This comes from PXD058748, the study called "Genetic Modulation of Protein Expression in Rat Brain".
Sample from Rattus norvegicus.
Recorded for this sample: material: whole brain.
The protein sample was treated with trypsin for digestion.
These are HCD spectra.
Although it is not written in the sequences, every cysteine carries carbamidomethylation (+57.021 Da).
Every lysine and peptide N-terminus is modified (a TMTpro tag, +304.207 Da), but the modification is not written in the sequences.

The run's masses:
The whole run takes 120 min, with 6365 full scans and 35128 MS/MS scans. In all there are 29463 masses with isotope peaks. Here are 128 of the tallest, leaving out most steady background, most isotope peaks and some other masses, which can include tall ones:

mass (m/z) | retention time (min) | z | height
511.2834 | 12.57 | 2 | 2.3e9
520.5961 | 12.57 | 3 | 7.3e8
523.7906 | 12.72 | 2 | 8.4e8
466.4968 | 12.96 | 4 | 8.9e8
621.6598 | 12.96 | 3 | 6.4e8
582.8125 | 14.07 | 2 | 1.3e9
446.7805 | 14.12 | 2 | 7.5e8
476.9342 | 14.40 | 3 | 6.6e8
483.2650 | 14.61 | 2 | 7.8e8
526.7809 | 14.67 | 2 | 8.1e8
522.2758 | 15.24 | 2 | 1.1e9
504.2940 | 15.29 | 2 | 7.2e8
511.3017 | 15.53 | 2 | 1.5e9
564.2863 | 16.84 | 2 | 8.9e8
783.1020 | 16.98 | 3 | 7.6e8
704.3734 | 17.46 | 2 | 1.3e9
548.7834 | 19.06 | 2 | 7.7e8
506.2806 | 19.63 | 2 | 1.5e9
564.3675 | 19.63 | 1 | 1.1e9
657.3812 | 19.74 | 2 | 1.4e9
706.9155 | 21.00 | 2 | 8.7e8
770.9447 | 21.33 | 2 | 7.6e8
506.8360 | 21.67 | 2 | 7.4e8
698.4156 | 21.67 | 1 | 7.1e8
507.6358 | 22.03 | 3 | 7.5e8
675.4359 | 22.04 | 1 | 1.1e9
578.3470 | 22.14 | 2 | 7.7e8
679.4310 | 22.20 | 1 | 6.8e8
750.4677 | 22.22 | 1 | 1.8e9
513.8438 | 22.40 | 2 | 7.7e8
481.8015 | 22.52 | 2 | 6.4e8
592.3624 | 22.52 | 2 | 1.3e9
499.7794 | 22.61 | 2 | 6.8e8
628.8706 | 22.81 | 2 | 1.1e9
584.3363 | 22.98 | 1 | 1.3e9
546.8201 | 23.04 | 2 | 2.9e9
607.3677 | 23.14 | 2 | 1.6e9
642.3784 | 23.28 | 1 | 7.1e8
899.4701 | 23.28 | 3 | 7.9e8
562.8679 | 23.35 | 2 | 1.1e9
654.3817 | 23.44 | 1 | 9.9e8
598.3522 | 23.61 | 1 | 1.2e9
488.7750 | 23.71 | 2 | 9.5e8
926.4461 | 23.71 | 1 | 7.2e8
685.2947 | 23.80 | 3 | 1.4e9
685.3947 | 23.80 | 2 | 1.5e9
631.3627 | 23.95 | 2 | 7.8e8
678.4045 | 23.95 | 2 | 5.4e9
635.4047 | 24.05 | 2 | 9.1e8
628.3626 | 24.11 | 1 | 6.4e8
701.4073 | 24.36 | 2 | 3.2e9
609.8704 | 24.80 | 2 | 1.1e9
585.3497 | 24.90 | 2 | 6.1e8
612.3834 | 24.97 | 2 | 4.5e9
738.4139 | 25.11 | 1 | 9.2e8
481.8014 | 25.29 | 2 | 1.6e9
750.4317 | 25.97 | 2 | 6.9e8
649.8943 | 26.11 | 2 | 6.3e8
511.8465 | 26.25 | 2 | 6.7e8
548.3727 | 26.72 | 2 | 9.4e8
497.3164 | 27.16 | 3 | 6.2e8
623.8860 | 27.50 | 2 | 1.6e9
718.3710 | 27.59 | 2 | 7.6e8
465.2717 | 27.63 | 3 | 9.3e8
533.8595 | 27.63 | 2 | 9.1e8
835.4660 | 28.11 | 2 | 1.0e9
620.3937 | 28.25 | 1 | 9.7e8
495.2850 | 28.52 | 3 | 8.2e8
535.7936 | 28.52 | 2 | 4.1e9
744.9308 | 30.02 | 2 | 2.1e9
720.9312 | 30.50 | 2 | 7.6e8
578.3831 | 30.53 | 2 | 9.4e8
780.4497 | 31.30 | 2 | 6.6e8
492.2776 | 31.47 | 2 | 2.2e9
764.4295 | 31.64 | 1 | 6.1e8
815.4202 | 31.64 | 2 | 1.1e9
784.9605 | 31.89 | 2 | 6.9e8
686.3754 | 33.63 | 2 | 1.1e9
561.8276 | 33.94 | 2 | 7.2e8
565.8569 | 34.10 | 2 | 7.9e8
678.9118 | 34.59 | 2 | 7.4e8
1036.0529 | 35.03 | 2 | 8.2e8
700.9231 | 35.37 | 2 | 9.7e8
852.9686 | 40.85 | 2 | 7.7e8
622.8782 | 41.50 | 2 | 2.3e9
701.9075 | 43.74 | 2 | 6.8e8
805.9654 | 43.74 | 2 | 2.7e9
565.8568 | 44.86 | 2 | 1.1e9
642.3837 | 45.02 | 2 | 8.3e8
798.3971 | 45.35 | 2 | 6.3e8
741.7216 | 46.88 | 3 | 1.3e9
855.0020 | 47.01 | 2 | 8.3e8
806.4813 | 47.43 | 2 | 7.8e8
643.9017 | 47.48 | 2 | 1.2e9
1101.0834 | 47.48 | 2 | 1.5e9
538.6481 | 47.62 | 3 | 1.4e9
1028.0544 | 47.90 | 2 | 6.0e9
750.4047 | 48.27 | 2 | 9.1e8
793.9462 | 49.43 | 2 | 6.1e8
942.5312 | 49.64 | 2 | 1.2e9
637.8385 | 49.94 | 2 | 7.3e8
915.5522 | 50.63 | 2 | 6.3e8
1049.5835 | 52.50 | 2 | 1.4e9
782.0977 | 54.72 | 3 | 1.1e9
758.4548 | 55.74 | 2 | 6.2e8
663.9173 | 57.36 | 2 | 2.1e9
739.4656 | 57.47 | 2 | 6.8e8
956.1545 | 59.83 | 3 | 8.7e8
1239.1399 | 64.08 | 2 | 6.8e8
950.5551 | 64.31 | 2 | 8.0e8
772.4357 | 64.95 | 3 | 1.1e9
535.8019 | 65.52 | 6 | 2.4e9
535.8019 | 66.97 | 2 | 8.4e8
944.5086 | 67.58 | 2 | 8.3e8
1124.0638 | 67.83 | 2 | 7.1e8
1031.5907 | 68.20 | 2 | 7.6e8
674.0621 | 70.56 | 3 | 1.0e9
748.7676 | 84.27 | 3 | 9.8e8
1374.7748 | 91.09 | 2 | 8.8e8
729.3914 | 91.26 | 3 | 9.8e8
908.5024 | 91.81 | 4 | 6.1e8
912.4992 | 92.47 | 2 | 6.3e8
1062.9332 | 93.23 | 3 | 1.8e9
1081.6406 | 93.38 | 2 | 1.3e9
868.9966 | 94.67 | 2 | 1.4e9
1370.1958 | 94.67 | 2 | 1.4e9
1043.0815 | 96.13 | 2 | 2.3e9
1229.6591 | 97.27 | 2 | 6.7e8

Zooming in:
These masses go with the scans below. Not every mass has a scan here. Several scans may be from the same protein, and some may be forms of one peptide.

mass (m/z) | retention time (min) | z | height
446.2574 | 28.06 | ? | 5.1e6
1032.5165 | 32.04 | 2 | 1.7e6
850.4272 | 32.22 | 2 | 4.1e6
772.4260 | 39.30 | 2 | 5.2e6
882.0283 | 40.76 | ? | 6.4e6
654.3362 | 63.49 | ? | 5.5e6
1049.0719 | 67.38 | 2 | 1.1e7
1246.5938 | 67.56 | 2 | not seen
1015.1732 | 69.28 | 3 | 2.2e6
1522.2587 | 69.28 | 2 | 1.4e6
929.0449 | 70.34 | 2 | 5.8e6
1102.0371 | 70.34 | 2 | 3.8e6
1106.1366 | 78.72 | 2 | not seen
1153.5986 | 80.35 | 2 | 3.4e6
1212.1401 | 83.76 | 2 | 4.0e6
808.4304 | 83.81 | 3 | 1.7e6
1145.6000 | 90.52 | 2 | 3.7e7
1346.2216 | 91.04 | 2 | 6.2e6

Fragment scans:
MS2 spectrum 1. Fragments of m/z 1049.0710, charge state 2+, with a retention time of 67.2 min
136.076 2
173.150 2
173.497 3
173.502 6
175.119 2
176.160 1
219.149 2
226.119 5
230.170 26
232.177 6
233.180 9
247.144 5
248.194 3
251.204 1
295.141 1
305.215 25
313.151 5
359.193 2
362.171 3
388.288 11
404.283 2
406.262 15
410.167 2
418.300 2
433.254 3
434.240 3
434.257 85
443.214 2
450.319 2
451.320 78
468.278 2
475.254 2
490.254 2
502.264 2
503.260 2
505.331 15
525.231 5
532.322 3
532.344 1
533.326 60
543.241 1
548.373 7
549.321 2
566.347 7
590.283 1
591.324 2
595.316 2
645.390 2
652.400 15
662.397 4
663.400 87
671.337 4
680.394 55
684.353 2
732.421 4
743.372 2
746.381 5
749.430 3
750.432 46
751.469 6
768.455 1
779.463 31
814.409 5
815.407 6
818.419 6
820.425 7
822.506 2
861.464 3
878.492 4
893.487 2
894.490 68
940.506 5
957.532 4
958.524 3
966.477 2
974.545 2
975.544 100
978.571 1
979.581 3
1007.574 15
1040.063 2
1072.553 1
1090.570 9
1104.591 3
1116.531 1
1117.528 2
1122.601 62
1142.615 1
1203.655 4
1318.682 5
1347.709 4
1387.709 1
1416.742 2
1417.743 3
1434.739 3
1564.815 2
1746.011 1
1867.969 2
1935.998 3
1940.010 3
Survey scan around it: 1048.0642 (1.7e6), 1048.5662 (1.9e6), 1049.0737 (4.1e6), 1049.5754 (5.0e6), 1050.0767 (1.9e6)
Match: EVFVDIDPQSPDK
Probability correct: 99%
Source protein: Protein arginine methyltransferase NDUFAF7, mitochondrial (Ndufaf7, Q5XI79)
Matched peaks: 219.15 = VF-CO internal, 226.12 = PQ internal, 247.14 = VF internal, 295.14 = PQS-H2O internal, 305.22 = cleaved tag, 313.15 = PQS internal, 362.17 = FVD internal, 406.26 = a1, 434.26 = b1, 443.21 = VDID internal, 451.32 = y1, 475.25 = FVDI internal, 505.33 = a2, 525.23 = PQSPD internal, 533.33 = b2, 549.32 = y2-NH3, 566.35 = y2, 645.39 = y3-H2O, 652.40 = a3, 663.40 = y3, 680.39 = b3, 732.42 = y4-H2O, 750.43 = y4, 751.47 = a4, 779.46 = b4, 861.46 = y5-NH3, 878.49 = y5, 894.49 = b5, 957.53 = y6-H2O, 958.52 = y6-NH3, 975.54 = y6, 979.58 = a6, 1007.57 = b6, 1040.06 = prec-H2O++, 1072.55 = y7-H2O, 1090.57 = y7, 1104.59 = b7-H2O, 1122.60 = b7, 1203.66 = y8, 1318.68 = y9, 1347.71 = b9, 1416.74 = b10-H2O, 1417.74 = y10, 1434.74 = b10, 1564.82 = y11

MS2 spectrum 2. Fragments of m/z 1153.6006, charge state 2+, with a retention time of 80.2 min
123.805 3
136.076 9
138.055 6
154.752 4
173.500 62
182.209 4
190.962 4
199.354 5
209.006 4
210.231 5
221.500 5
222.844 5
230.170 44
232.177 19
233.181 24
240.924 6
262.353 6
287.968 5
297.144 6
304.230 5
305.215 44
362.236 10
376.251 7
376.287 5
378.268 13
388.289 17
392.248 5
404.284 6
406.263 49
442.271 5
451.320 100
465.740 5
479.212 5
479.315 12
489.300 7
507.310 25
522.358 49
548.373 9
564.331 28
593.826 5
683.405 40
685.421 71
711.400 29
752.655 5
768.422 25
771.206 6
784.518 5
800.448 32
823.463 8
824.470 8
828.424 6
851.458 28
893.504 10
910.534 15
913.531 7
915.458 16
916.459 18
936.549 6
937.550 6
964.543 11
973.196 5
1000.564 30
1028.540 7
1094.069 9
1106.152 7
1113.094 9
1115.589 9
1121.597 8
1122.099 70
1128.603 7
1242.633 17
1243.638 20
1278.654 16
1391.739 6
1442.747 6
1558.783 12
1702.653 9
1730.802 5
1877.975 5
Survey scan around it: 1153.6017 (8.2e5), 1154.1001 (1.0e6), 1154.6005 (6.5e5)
Match: TTGFGM(+15.99)IYDSLDYAK
Probability correct: 99%
Source protein: Small ribosomal subunit protein eS24 (Rps24, P62850)
Matched peaks: 136.08 = immonium Y, 305.22 = cleaved tag, 378.27 = a1, 406.26 = b1, 451.32 = y1, 479.21 = IYDS internal, 479.32 = a2, 489.30 = b2-H2O, 507.31 = b2, 522.36 = y2, 564.33 = b3, 683.41 = a4, 685.42 = y3, 711.40 = b4, 768.42 = b5, 800.45 = y4, 851.46 = b6-CH4SO, 913.53 = y5, 915.46 = b6, 916.46 = b6 isotope, 964.54 = b7-CH4SO, 1000.56 = y6, 1028.54 = b7, 1115.59 = y7, 1121.60 = prec-CH4SO++, 1242.63 = b9-CH4SO, 1243.64 = b9-CH4SO isotope, 1278.65 = y8, 1391.74 = y9, 1442.75 = b11-CH4SO

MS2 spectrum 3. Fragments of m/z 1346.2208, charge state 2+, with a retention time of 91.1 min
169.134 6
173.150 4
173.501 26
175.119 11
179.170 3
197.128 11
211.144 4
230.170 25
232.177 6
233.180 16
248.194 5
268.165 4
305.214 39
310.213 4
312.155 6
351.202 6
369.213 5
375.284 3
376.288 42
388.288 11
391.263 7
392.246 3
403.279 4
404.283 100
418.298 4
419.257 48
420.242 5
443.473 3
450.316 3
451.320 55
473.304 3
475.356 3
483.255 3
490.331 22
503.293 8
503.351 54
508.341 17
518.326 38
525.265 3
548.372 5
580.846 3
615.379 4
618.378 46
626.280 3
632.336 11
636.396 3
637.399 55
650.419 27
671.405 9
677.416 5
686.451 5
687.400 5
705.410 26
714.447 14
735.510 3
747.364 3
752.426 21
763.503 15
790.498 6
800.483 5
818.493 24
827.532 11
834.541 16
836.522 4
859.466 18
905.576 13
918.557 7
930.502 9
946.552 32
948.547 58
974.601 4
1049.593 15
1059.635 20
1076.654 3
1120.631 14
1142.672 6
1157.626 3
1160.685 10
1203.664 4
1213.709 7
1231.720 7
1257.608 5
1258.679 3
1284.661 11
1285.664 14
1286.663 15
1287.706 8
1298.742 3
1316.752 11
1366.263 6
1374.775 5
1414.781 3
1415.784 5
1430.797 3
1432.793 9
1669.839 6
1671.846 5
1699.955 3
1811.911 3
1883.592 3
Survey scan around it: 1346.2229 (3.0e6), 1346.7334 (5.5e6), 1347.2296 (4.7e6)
Match: NVPVLFNDTETNLAGMYGK
Probability correct: 99%
Source protein: Golgin subfamily A member 5 (Golga5, Q3ZU82)
Matched peaks: 305.21 = cleaved tag, 310.21 = PVL internal, 391.26 = a1, 419.26 = b1, 451.32 = y1, 490.33 = a2, 508.34 = y2, 518.33 = b2, 615.38 = b3, 671.41 = y3, 686.45 = a4, 714.45 = b4, 827.53 = b5, 859.47 = y5, 930.50 = y6, 974.60 = b6, 1157.63 = y8, 1203.66 = b8, 1258.68 = y9

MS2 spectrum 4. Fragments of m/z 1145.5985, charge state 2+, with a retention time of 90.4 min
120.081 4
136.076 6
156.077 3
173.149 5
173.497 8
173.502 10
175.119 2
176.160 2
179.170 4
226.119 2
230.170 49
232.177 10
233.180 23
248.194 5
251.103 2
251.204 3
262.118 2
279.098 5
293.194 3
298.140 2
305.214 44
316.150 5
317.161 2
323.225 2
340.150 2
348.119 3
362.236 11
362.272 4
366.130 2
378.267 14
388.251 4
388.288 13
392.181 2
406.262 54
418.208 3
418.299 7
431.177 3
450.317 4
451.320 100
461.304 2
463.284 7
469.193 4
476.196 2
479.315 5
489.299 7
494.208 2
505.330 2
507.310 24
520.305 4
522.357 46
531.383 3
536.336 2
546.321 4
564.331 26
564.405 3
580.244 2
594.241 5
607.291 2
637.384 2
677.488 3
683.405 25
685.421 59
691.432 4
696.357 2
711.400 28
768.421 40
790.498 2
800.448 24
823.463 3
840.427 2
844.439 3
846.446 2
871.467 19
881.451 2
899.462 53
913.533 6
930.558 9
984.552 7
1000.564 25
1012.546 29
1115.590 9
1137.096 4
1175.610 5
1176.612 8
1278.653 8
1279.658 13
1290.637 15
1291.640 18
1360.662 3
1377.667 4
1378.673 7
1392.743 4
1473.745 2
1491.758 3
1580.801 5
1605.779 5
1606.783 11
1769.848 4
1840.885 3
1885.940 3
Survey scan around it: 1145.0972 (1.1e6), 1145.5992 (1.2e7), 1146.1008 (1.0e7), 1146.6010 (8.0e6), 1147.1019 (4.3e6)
Relative to scan 2, the neutral mass is about 16.00 Da lighter. Shared peaks include that scan's y1, y2, y3, y4, y5, y6, y7 and y8. Moved by the same mass: that scan's b6 to 899.46, b7 to 1012.55.
Match: TTGFGMIYDSLDYAK
Probability correct: 99%
Source protein: Small ribosomal subunit protein eS24 (Rps24, P62850)
Matched peaks: 120.08 = immonium F, 136.08 = immonium Y, 251.10 = YD-CO internal, 262.12 = GFG internal, 279.10 = YD internal, 298.14 = DSL-H2O internal, 305.21 = cleaved tag, 316.15 = DSL internal, 348.12 = YDS-H2O internal, 366.13 = YDS internal, 378.27 = a1, 392.18 = IYD internal, 406.26 = b1, 431.18 = DSLD internal, 451.32 = y1, 479.32 = a2, 489.30 = b2-H2O, 505.33 = y2-NH3, 507.31 = b2, 522.36 = y2, 536.34 = a3, 546.32 = b3-H2O, 564.33 = b3, 683.41 = a4, 685.42 = y3, 711.40 = b4, 768.42 = b5, 800.45 = y4, 871.47 = a6, 881.45 = b6-H2O, 899.46 = b6, 913.53 = y5, 984.55 = a7, 1000.56 = y6, 1012.55 = b7, 1115.59 = y7, 1137.10 = prec-NH3++, 1175.61 = b8, 1278.65 = y8, 1290.64 = b9, 1291.64 = b9 isotope, 1377.67 = b10, 1605.78 = b12

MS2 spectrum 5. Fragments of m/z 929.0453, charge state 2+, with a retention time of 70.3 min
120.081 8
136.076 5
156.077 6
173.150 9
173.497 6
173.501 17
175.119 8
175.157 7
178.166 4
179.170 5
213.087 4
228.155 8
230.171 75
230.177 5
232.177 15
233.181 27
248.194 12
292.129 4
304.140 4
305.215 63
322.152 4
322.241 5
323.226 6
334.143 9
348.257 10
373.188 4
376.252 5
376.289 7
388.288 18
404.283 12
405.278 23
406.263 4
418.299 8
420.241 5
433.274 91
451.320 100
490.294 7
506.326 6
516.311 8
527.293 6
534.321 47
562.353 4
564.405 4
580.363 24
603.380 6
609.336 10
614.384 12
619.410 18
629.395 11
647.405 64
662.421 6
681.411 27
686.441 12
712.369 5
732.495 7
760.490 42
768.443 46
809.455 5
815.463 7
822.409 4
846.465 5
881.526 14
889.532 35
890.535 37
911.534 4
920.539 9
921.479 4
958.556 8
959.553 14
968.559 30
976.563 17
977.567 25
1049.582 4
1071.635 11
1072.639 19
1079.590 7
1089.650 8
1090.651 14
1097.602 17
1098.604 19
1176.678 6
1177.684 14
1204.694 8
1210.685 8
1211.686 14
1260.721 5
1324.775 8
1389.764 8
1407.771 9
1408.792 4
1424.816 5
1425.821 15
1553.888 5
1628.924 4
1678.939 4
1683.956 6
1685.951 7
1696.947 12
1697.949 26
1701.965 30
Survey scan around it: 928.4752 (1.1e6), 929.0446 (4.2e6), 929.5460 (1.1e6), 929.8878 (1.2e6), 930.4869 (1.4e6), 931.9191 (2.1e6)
Match: QTLLESLSTEK
Probability correct: 99%
Source protein: Golgin subfamily A member 5 (Golga5, Q3ZU82)
Matched peaks: 305.22 = cleaved tag, 405.28 = a1, 433.27 = b1, 451.32 = y1, 506.33 = a2, 516.31 = b2-H2O, 534.32 = b2, 562.35 = y2-H2O, 580.36 = y2, 619.41 = a3, 629.40 = b3-H2O, 647.41 = b3, 681.41 = y3, 732.50 = a4, 760.49 = b4, 768.44 = y4, 881.53 = y5, 889.53 = b5, 890.54 = b5 isotope, 920.54 = prec-NH3++, 958.56 = b6-H2O, 968.56 = y6, 976.56 = b6, 1071.64 = b7-H2O, 1079.59 = y7-H2O, 1089.65 = b7, 1097.60 = y7, 1098.60 = y7 isotope, 1176.68 = b8, 1210.69 = y8, 1424.82 = y10

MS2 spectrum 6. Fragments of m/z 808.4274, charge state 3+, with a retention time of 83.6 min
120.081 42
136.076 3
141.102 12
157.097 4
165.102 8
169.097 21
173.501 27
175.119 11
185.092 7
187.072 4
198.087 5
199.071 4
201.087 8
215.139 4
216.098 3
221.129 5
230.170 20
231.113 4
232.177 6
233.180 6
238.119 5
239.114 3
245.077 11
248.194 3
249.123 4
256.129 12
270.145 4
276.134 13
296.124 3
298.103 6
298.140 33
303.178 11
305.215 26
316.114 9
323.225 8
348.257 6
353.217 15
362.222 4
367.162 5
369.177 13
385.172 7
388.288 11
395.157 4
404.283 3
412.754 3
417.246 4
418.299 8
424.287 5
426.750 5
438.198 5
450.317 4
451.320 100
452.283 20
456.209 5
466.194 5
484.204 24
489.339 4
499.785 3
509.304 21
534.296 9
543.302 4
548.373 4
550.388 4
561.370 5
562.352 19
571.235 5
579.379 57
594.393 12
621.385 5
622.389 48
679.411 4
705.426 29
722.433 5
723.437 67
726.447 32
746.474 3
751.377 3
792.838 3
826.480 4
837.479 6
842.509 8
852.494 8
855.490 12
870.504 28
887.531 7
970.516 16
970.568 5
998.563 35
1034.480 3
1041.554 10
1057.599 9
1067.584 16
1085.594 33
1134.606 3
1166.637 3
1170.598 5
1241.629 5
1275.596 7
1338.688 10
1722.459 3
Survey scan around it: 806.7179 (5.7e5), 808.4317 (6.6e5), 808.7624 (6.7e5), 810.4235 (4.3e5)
Match: FGLTFQSPAEADEFQK
Probability correct: 99%
Source protein: Sprouty-related, EVH1 domain containing 3 (Spred3, A0ABK0LXY1)
Matched peaks: 120.08 = immonium F, 141.10 = PA-CO internal, 157.10 = SP-CO internal, 169.10 = PA internal, 185.09 = SP internal, 187.07 = AD internal, 198.09 = QS-H2O internal, 201.09 = AE internal, 215.14 = LT internal, 216.10 = QS internal, 221.13 = TF-CO internal, 231.11 = TF-H2O internal, 238.12 = SPA-H2O internal, 245.08 = DE internal, 249.12 = TF internal, 256.13 = SPA internal, 276.13 = FQ internal, 298.10 = EAD-H2O internal, 298.14 = PAE internal, 305.22 = cleaved tag, 316.11 = EAD internal, 369.18 = PAEA internal, 385.17 = SPAE internal, 424.29 = a1, 451.32 = y1, 452.28 = b1, 484.20 = PAEAD internal, 509.30 = b2, 561.37 = y2-H2O, 562.35 = y2-NH3, 579.38 = y2, 594.39 = a3, 622.39 = b3, 705.43 = b4-H2O, 723.44 = b4, 726.45 = y3, 837.48 = y4-H2O, 842.51 = a5, 852.49 = b5-H2O, 855.49 = y4, 870.50 = b5, 970.52 = y5, 970.57 = a6, 998.56 = b6, 1041.55 = y6, 1057.60 = a7, 1067.58 = b7-H2O, 1085.59 = b7, 1170.60 = y7, 1241.63 = y8, 1338.69 = y9

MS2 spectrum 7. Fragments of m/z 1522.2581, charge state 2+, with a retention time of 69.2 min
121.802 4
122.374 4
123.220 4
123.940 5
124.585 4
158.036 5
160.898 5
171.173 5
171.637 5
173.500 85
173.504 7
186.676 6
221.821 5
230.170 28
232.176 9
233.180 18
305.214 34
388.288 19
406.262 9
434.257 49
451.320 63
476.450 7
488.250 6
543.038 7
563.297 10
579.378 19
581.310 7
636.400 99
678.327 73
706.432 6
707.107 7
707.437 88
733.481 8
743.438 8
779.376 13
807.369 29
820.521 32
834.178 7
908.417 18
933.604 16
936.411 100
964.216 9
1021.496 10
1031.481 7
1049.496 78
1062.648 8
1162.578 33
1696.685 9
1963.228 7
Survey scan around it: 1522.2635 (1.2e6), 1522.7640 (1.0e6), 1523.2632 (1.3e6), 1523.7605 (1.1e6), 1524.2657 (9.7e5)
Match: EEDEELLGTNDSDETELLAGQK
Probability correct: 99%
Source protein: Protein YIPF1 (Yipf1, Q6P6G5)
Matched peaks: 305.21 = cleaved tag, 406.26 = a1, 434.26 = b1, 451.32 = y1, 563.30 = b2, 579.38 = y2, 636.40 = y3, 678.33 = b3, 707.44 = y4, 779.38 = a4, 807.37 = b4, 820.52 = y5, 908.42 = a5, 933.60 = y6, 936.41 = b5, 1021.50 = a6, 1031.48 = b6-H2O, 1049.50 = b6, 1062.65 = y7, 1162.58 = b7

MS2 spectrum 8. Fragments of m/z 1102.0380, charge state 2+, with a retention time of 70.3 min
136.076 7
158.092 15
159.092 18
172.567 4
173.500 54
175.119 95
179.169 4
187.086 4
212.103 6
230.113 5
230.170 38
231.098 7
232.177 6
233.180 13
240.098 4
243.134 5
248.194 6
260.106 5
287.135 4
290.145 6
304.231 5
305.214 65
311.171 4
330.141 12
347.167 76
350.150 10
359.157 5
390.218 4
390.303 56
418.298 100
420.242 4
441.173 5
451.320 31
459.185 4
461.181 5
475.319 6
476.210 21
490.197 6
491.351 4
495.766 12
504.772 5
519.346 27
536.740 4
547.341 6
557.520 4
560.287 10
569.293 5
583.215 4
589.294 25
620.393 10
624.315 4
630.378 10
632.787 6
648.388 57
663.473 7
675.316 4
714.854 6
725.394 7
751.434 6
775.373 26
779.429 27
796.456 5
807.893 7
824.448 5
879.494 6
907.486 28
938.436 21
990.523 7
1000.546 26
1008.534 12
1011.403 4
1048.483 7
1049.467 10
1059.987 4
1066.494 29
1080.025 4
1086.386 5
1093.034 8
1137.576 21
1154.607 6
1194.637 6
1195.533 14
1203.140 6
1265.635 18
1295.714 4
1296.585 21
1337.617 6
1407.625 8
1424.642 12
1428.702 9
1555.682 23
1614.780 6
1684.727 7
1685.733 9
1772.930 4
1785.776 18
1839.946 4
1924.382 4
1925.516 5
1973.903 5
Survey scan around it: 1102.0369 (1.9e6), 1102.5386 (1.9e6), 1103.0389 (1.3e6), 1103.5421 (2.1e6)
Match: LTEMQTEQYWIEGDR
Probability correct: 99%
Source protein: AFG1-like ATPase (Afg1l, Q32PX9)
Matched peaks: 136.08 = immonium Y, 158.09 = y1-NH3, 159.09 = immonium W, 175.12 = y1, 212.10 = QT-H2O internal, 230.11 = QT internal, 231.10 = TE internal, 243.13 = IE internal, 260.11 = MQ internal, 290.15 = y2, 305.21 = cleaved tag, 330.14 = y3-NH3, 347.17 = y3, 350.15 = YW internal, 359.16 = QTE internal, 390.30 = a1, 418.30 = b1, 459.19 = y4-NH3, 476.21 = y4, 490.20 = TEMQ internal, 491.35 = a2, 519.35 = b2, 589.29 = y5, 620.39 = a3, 630.38 = b3-H2O, 648.39 = b3, 751.43 = a4, 775.37 = y6, 779.43 = b4, 879.49 = a5, 907.49 = b5, 938.44 = y7, 990.52 = b6-H2O, 1008.53 = b6, 1048.48 = y8-H2O, 1049.47 = y8-NH3, 1066.49 = y8, 1093.03 = prec-H2O++, 1137.58 = b7, 1195.53 = y9, 1265.64 = b8, 1296.59 = y10, 1407.63 = y11-NH3, 1424.64 = y11, 1428.70 = b9, 1555.68 = y12, 1614.78 = b10, 1684.73 = y13, 1685.73 = y13 isotope, 1785.78 = y14

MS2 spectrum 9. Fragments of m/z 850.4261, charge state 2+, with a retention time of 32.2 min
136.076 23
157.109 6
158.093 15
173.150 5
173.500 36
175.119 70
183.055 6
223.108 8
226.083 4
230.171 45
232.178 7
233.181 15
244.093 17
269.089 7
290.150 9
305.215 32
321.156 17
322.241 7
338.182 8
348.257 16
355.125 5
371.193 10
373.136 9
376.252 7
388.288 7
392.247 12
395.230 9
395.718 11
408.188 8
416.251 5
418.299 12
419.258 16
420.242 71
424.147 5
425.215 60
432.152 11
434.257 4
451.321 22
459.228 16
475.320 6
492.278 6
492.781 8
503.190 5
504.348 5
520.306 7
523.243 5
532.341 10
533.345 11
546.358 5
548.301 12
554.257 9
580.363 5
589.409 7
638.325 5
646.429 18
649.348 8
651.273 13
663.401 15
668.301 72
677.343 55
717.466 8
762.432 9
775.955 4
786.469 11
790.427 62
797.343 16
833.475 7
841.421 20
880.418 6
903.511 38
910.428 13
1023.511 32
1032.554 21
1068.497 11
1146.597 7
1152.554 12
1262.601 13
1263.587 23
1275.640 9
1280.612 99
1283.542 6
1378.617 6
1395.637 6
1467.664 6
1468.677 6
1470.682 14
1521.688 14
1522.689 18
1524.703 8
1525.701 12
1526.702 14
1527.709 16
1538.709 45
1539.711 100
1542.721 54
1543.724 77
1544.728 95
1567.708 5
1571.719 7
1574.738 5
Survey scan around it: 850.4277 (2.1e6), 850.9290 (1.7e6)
Match: DQELIENESYR
Probability correct: 99%
Source protein: Similar to KIAA1128 protein (Predicted), isoform CRA_a (Ccser2, A6K9I4)
Matched peaks: 136.08 = immonium Y, 157.11 = y1-H2O, 158.09 = y1-NH3, 175.12 = y1, 226.08 = EN-H2O internal, 244.09 = EN internal, 305.22 = cleaved tag, 321.16 = y2-NH3, 338.18 = y2, 355.13 = ENE-H2O internal, 371.19 = QEL internal, 373.14 = ENE internal, 392.25 = a1, 408.19 = y3-NH3, 420.24 = b1, 425.22 = y3, 520.31 = a2, 548.30 = b2, 554.26 = y4, 649.35 = a3, 651.27 = y5-NH3, 668.30 = y5, 677.34 = b3, 762.43 = a4, 790.43 = b4, 797.34 = y6, 841.42 = prec-H2O++, 903.51 = b5, 910.43 = y7, 1023.51 = y8, 1032.55 = b6, 1146.60 = b7, 1152.55 = y9, 1262.60 = y10-H2O, 1263.59 = y10-NH3, 1275.64 = b8, 1280.61 = y10

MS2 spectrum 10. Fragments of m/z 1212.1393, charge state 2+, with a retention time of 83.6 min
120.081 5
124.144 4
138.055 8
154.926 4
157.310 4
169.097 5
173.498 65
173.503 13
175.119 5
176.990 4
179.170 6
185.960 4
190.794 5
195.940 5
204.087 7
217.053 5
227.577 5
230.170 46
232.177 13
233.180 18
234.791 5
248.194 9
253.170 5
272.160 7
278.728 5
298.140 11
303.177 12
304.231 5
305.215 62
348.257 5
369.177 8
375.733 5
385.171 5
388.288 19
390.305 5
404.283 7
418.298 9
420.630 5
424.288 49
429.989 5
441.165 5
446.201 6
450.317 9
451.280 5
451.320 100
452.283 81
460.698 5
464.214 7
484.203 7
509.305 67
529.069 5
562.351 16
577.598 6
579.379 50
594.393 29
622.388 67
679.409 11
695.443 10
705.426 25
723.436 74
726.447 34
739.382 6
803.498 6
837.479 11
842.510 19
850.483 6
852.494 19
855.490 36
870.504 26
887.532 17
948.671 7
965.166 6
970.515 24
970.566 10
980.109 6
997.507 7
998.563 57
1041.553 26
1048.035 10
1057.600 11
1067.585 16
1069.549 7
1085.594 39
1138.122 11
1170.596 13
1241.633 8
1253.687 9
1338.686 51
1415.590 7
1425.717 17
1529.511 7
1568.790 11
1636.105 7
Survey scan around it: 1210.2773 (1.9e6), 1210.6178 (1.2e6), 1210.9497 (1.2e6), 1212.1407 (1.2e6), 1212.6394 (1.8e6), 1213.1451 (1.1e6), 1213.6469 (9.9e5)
Same neutral mass as scan 6, in a different charge state and at about the same time. Recurring here: that scan's y2, y3, y4, y5, y6, y7, y8 and y9.
Match: FGLTFQSPAEADEFQK
Probability correct: 99%
Source protein: Sprouty-related, EVH1 domain containing 3 (Spred3, A0ABK0LXY1)
Matched peaks: 120.08 = immonium F, 169.10 = PA internal, 272.16 = GLT internal, 298.14 = PAE internal, 305.22 = cleaved tag, 369.18 = PAEA internal, 385.17 = SPAE internal, 424.29 = a1, 451.32 = y1, 452.28 = b1, 464.21 = TFQS internal, 484.20 = PAEAD internal, 509.31 = b2, 562.35 = y2-NH3, 579.38 = y2, 594.39 = a3, 622.39 = b3, 695.44 = a4, 705.43 = b4-H2O, 723.44 = b4, 726.45 = y3, 837.48 = y4-H2O, 842.51 = a5, 852.49 = b5-H2O, 855.49 = y4, 870.50 = b5, 970.52 = y5, 970.57 = a6, 998.56 = b6, 1041.55 = y6, 1057.60 = a7, 1067.59 = b7-H2O, 1085.59 = b7, 1170.60 = y7, 1241.63 = y8, 1253.69 = b9, 1338.69 = y9, 1425.72 = y10, 1568.79 = b12

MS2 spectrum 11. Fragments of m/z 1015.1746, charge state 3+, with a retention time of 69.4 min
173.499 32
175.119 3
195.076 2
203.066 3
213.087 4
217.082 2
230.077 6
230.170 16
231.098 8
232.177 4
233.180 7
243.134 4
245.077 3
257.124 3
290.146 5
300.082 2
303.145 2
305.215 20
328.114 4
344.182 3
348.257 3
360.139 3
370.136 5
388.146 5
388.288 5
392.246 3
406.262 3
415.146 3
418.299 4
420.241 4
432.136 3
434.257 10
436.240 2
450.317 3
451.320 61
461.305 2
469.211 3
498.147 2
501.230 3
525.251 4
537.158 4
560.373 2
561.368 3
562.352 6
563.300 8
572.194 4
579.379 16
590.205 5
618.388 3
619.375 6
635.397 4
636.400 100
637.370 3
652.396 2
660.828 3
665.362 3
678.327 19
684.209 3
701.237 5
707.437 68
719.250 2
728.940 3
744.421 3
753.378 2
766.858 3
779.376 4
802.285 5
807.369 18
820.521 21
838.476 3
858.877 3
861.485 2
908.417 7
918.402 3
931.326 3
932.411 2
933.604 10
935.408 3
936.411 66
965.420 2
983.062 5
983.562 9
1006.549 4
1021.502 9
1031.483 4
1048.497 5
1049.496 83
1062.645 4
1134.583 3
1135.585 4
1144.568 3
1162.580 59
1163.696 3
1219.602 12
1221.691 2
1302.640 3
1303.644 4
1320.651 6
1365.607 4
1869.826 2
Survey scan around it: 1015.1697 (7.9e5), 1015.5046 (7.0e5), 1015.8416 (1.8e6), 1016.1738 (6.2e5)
The same neutral mass as scan 7, in a different charge state and at about the same time. Recurring here: scan 7's b7, y1, y2, y3, y4, y5, y6 and y7.
Match: EEDEELLGTNDSDETELLAGQK
Probability correct: 99%
Source protein: Protein YIPF1 (Yipf1, Q6P6G5)
Matched peaks: 203.07 = DS internal, 213.09 = ET-H2O internal, 217.08 = ED-CO internal, 230.08 = ND internal, 231.10 = ET internal, 243.13 = EL internal, 245.08 = ED internal, 257.12 = AGQ internal, 305.22 = cleaved tag, 344.18 = TEL internal, 360.14 = ETE internal, 388.15 = GTND internal, 406.26 = a1, 432.14 = NDSD internal, 434.26 = b1, 451.32 = y1, 561.37 = y2-H2O, 562.35 = y2-NH3, 563.30 = b2, 579.38 = y2, 618.39 = y3-H2O, 619.38 = y3-NH3, 636.40 = y3, 678.33 = b3, 707.44 = y4, 779.38 = a4, 807.37 = b4, 820.52 = y5, 908.42 = a5, 918.40 = b5-H2O, 933.60 = y6, 936.41 = b5, 1021.50 = a6, 1031.48 = b6-H2O, 1049.50 = b6, 1062.65 = y7, 1134.58 = a7, 1135.59 = a7 isotope, 1144.57 = b7-H2O, 1162.58 = b7, 1163.70 = y8, 1219.60 = b8, 1302.64 = b9-H2O, 1303.64 = b9-H2O isotope, 1320.65 = b9

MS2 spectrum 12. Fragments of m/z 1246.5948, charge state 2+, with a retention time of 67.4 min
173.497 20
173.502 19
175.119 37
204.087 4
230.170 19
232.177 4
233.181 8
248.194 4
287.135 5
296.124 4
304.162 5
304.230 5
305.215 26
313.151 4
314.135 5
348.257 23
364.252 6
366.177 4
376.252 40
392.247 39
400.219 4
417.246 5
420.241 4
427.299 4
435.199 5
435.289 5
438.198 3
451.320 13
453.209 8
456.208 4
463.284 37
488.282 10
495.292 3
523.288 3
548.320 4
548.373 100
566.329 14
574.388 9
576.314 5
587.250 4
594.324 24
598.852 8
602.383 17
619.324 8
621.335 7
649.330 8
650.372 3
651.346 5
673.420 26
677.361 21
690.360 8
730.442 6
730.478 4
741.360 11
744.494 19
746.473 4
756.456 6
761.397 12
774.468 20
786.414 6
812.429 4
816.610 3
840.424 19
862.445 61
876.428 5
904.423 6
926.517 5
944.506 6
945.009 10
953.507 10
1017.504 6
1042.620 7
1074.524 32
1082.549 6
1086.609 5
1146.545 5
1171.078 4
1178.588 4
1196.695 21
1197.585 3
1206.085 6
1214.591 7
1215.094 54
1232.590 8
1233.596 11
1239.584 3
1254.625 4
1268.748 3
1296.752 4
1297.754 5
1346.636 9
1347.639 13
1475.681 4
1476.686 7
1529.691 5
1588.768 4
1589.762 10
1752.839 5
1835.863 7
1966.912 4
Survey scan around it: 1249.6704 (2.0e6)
Match: ASMM(+15.99)YLENGTPDTAAMALER
Probability correct: 99%
Source protein: Gamma-soluble NSF attachment protein (Napg, A6IXL2)
Matched peaks: 175.12 = y1, 287.14 = y2-NH3, 296.12 = TPD-H2O internal, 304.16 = y2, 305.22 = cleaved tag, 314.14 = TPD internal, 348.26 = a1, 376.25 = b1, 400.22 = y3-NH3, 417.25 = y3, 435.29 = a2, 456.21 = PDTAA internal, 463.28 = b2, 488.28 = y4, 566.33 = a3, 576.31 = b3-H2O, 587.25 = PDTAAM internal, 594.32 = b3, 619.32 = y5, 677.36 = b4-CH4SO, 690.36 = y6, 741.36 = b4, 761.40 = y7, 840.42 = b5-CH4SO, 862.45 = y8, 876.43 = a5, 904.42 = b5, 953.51 = b6-CH4SO, 1017.50 = b6, 1074.52 = y10, 1082.55 = b7-CH4SO, 1146.55 = b7, 1214.59 = y12-H2O, 1232.59 = y12, 1233.60 = y12 isotope, 1346.64 = y13, 1347.64 = y13 isotope, 1475.68 = y14, 1588.77 = y15

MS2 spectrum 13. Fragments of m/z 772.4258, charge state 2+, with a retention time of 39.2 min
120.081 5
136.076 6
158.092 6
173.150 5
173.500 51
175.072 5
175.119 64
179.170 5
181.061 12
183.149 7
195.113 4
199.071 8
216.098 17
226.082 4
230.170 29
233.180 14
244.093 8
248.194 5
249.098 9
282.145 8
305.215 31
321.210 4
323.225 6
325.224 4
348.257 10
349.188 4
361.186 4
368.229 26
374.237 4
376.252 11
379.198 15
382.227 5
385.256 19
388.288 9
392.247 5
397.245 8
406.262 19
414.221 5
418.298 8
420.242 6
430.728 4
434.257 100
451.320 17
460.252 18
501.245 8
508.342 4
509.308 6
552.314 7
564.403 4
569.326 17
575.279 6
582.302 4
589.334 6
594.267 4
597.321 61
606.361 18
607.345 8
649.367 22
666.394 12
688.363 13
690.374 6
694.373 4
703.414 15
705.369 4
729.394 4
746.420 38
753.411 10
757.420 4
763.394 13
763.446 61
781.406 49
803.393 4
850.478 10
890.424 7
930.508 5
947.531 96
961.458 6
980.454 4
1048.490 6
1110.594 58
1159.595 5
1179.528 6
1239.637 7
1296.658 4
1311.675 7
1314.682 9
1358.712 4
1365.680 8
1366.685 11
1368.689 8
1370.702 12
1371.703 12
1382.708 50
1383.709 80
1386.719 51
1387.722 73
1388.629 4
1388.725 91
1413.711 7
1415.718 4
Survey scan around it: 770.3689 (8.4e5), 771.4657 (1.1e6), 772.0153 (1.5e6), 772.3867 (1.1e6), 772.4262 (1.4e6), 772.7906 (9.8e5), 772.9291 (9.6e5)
Match: EYPSPPPSPLR
Probability correct: 99%
Source protein: Protein TANC2 (Tanc2, F1LTE0)
Matched peaks: 136.08 = immonium Y, 158.09 = y1-NH3, 175.12 = y1, 195.11 = PP internal, 282.15 = PSP internal, 305.22 = cleaved tag, 368.23 = y3-NH3, 379.20 = PSPP internal, 382.23 = y7++, 385.26 = y3, 406.26 = a1, 434.26 = b1, 552.31 = y5-NH3, 569.33 = a2, 589.33 = PPPSPL internal, 597.32 = b2, 649.37 = y6-NH3, 666.39 = y6, 694.37 = b3, 746.42 = y7-NH3, 753.41 = a4, 763.39 = b4-H2O, 763.45 = y7, 781.41 = b4, 850.48 = y8, 930.51 = y9-NH3, 947.53 = y9, 1110.59 = y10, 1159.60 = b8

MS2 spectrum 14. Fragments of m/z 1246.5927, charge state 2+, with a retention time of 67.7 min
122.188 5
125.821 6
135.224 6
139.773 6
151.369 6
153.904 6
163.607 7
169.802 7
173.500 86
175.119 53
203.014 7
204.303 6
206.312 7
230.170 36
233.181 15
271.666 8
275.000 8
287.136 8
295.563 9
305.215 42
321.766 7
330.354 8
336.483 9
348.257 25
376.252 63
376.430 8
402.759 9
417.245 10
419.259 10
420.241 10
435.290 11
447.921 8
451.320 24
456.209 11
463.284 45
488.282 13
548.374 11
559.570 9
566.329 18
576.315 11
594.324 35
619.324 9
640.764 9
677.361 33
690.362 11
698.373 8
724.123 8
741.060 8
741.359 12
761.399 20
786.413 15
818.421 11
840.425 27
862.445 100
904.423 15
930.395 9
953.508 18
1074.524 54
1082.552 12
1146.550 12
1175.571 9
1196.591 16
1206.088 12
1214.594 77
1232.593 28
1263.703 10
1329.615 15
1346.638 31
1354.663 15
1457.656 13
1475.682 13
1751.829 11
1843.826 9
The same precursor as scan 12 and at about the same time. Shared peaks include that scan's y5, y6, y7, y8, y10, y12, y13 and y14.
Match: ASMM(+15.99)YLENGTPDTAAMALER
Probability correct: 99%
Source protein: Gamma-soluble NSF attachment protein (Napg, A6IXL2)
Matched peaks: 175.12 = y1, 287.14 = y2-NH3, 305.22 = cleaved tag, 348.26 = a1, 376.25 = b1, 417.25 = y3, 435.29 = a2, 456.21 = PDTAA internal, 463.28 = b2, 488.28 = y4, 566.33 = a3, 576.32 = b3-H2O, 594.32 = b3, 619.32 = y5, 677.36 = b4-CH4SO, 690.36 = y6, 741.36 = b4, 761.40 = y7, 840.43 = b5-CH4SO, 862.45 = y8, 904.42 = b5, 953.51 = b6-CH4SO, 1074.52 = y10, 1082.55 = b7-CH4SO, 1146.55 = b7, 1175.57 = y11, 1196.59 = b8-CH4SO, 1214.59 = y12-H2O, 1232.59 = y12, 1329.62 = y13-NH3, 1346.64 = y13, 1354.66 = b10-CH4SO, 1475.68 = y14, 1751.83 = y16

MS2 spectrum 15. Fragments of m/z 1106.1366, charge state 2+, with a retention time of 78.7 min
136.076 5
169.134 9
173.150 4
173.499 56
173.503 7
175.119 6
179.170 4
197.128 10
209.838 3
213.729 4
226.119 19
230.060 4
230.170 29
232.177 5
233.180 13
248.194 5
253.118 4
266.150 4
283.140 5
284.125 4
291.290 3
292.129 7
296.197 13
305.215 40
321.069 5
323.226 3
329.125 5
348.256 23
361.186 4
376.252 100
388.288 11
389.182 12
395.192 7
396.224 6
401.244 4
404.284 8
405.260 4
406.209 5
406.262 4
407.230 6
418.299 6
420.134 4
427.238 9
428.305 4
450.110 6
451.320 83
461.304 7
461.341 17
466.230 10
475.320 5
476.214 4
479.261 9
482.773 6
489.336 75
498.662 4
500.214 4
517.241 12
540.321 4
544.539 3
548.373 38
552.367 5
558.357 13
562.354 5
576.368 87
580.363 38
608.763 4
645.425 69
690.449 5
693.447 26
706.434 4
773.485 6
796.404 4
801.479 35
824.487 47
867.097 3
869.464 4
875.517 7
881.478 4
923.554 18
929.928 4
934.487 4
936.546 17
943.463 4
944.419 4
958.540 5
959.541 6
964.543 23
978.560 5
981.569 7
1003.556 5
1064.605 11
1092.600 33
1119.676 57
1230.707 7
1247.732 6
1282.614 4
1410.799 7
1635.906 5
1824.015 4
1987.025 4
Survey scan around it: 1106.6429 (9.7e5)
Match: AISPQYQPVVMLEK
Probability correct: 99%
Source protein: hyaluronoglucosaminidase (Cemip2, A0A0G2JZA7)
Matched peaks: 136.08 = immonium Y, 169.13 = PV-CO internal, 197.13 = PV internal, 226.12 = PQ internal, 292.13 = QY internal, 296.20 = PVV internal, 305.22 = cleaved tag, 348.26 = a1, 376.25 = b1, 389.18 = PQY internal, 427.24 = PVVM internal, 451.32 = y1, 461.34 = a2, 476.21 = SPQY internal, 489.34 = b2, 517.24 = PQYQ internal, 540.32 = PVVML internal, 548.37 = a3, 558.36 = b3-H2O, 562.35 = y2-H2O, 576.37 = b3, 580.36 = y2, 693.45 = y3, 773.49 = a5, 801.48 = b5, 824.49 = y4, 923.55 = y5, 936.55 = a6, 964.54 = b6, 1064.61 = a7, 1092.60 = b7, 1119.68 = y7, 1230.71 = y8-NH3, 1247.73 = y8, 1410.80 = y9, 1635.91 = y11

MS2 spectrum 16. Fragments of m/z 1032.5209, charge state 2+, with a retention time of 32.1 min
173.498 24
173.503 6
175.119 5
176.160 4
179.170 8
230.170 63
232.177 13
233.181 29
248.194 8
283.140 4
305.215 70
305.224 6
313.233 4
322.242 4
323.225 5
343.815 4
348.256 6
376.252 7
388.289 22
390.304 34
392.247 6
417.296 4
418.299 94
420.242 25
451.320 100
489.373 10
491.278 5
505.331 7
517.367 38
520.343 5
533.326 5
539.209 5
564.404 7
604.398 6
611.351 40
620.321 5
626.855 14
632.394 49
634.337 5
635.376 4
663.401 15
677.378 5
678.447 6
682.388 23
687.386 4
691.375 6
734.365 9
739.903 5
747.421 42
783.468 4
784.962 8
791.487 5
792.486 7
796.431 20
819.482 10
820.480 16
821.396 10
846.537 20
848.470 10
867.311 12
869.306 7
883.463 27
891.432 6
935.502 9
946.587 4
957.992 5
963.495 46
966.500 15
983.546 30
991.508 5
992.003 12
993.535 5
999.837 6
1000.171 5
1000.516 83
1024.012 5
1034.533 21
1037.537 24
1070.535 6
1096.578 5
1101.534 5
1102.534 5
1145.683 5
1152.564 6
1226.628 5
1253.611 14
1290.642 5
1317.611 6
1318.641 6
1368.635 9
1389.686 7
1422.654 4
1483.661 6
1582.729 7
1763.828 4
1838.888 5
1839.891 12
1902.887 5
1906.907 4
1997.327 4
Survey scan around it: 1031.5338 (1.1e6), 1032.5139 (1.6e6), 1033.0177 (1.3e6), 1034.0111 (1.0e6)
Match: LVDDTDAM(+15.99)SNACK
Probability correct: 90%
Source protein: Leptin receptor overlapping transcript-like 1 (Leprotl1, Q6PDU4)
Matched peaks: 305.22 = cleaved tag, 390.30 = a1, 418.30 = b1, 451.32 = y1, 489.37 = a2, 517.37 = b2, 604.40 = a3, 611.35 = y2, 632.39 = b3, 682.39 = y3, 747.42 = b4, 796.43 = y4, 848.47 = b5, 883.46 = y5, 935.50 = a6, 963.50 = b6, 966.50 = y6-CH4SO, 1000.52 = prec-CH4SO++, 1034.53 = b7, 1037.54 = y7-CH4SO, 1101.53 = y7, 1102.53 = y7 isotope, 1152.56 = y8-CH4SO, 1253.61 = y9-CH4SO, 1317.61 = y9, 1318.64 = b10-CH4SO, 1368.64 = y10-CH4SO, 1389.69 = b11-CH4SO, 1483.66 = y11-CH4SO, 1582.73 = y12-CH4SO

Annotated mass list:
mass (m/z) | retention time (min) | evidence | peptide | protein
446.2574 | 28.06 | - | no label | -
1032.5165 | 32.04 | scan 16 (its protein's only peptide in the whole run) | LVDDTDAM(+15.99)SNACK | Leprotl1 (rests on one peptide)
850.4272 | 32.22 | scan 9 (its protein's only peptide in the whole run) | DQELIENESYR | Ccser2 (rests on one peptide)
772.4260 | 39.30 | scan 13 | EYPSPPPSPLR | Tanc2
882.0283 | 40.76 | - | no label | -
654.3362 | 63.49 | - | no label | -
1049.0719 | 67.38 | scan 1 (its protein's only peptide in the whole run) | EVFVDIDPQSPDK | Ndufaf7 (rests on one peptide)
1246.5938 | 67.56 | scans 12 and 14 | ASMM(+15.99)YLENGTPDTAAMALER | Napg
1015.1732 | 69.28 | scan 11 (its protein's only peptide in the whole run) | EEDEELLGTNDSDETELLAGQK | Yipf1 (rests on one peptide)
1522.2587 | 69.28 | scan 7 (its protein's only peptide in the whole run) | EEDEELLGTNDSDETELLAGQK | Yipf1 (rests on one peptide)
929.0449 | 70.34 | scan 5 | QTLLESLSTEK | Golga5
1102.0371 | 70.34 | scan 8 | LTEMQTEQYWIEGDR | Afg1l
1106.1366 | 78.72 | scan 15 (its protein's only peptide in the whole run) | AISPQYQPVVMLEK | Cemip2 (rests on one peptide)
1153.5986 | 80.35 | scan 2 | TTGFGM(+15.99)IYDSLDYAK | Rps24
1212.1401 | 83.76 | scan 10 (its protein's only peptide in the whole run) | FGLTFQSPAEADEFQK | Spred3 (rests on one peptide)
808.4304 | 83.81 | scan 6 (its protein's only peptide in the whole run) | FGLTFQSPAEADEFQK | Spred3 (rests on one peptide)
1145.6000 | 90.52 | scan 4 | TTGFGMIYDSLDYAK | Rps24
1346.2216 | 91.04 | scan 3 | NVPVLFNDTETNLAGMYGK | Golga5

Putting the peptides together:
- Scans 3 and 5: 2 peptides of Golgin subfamily A member 5 (Golga5, Q3ZU82). These scans cover residues 599-609 and 651-669 of its 728 residues.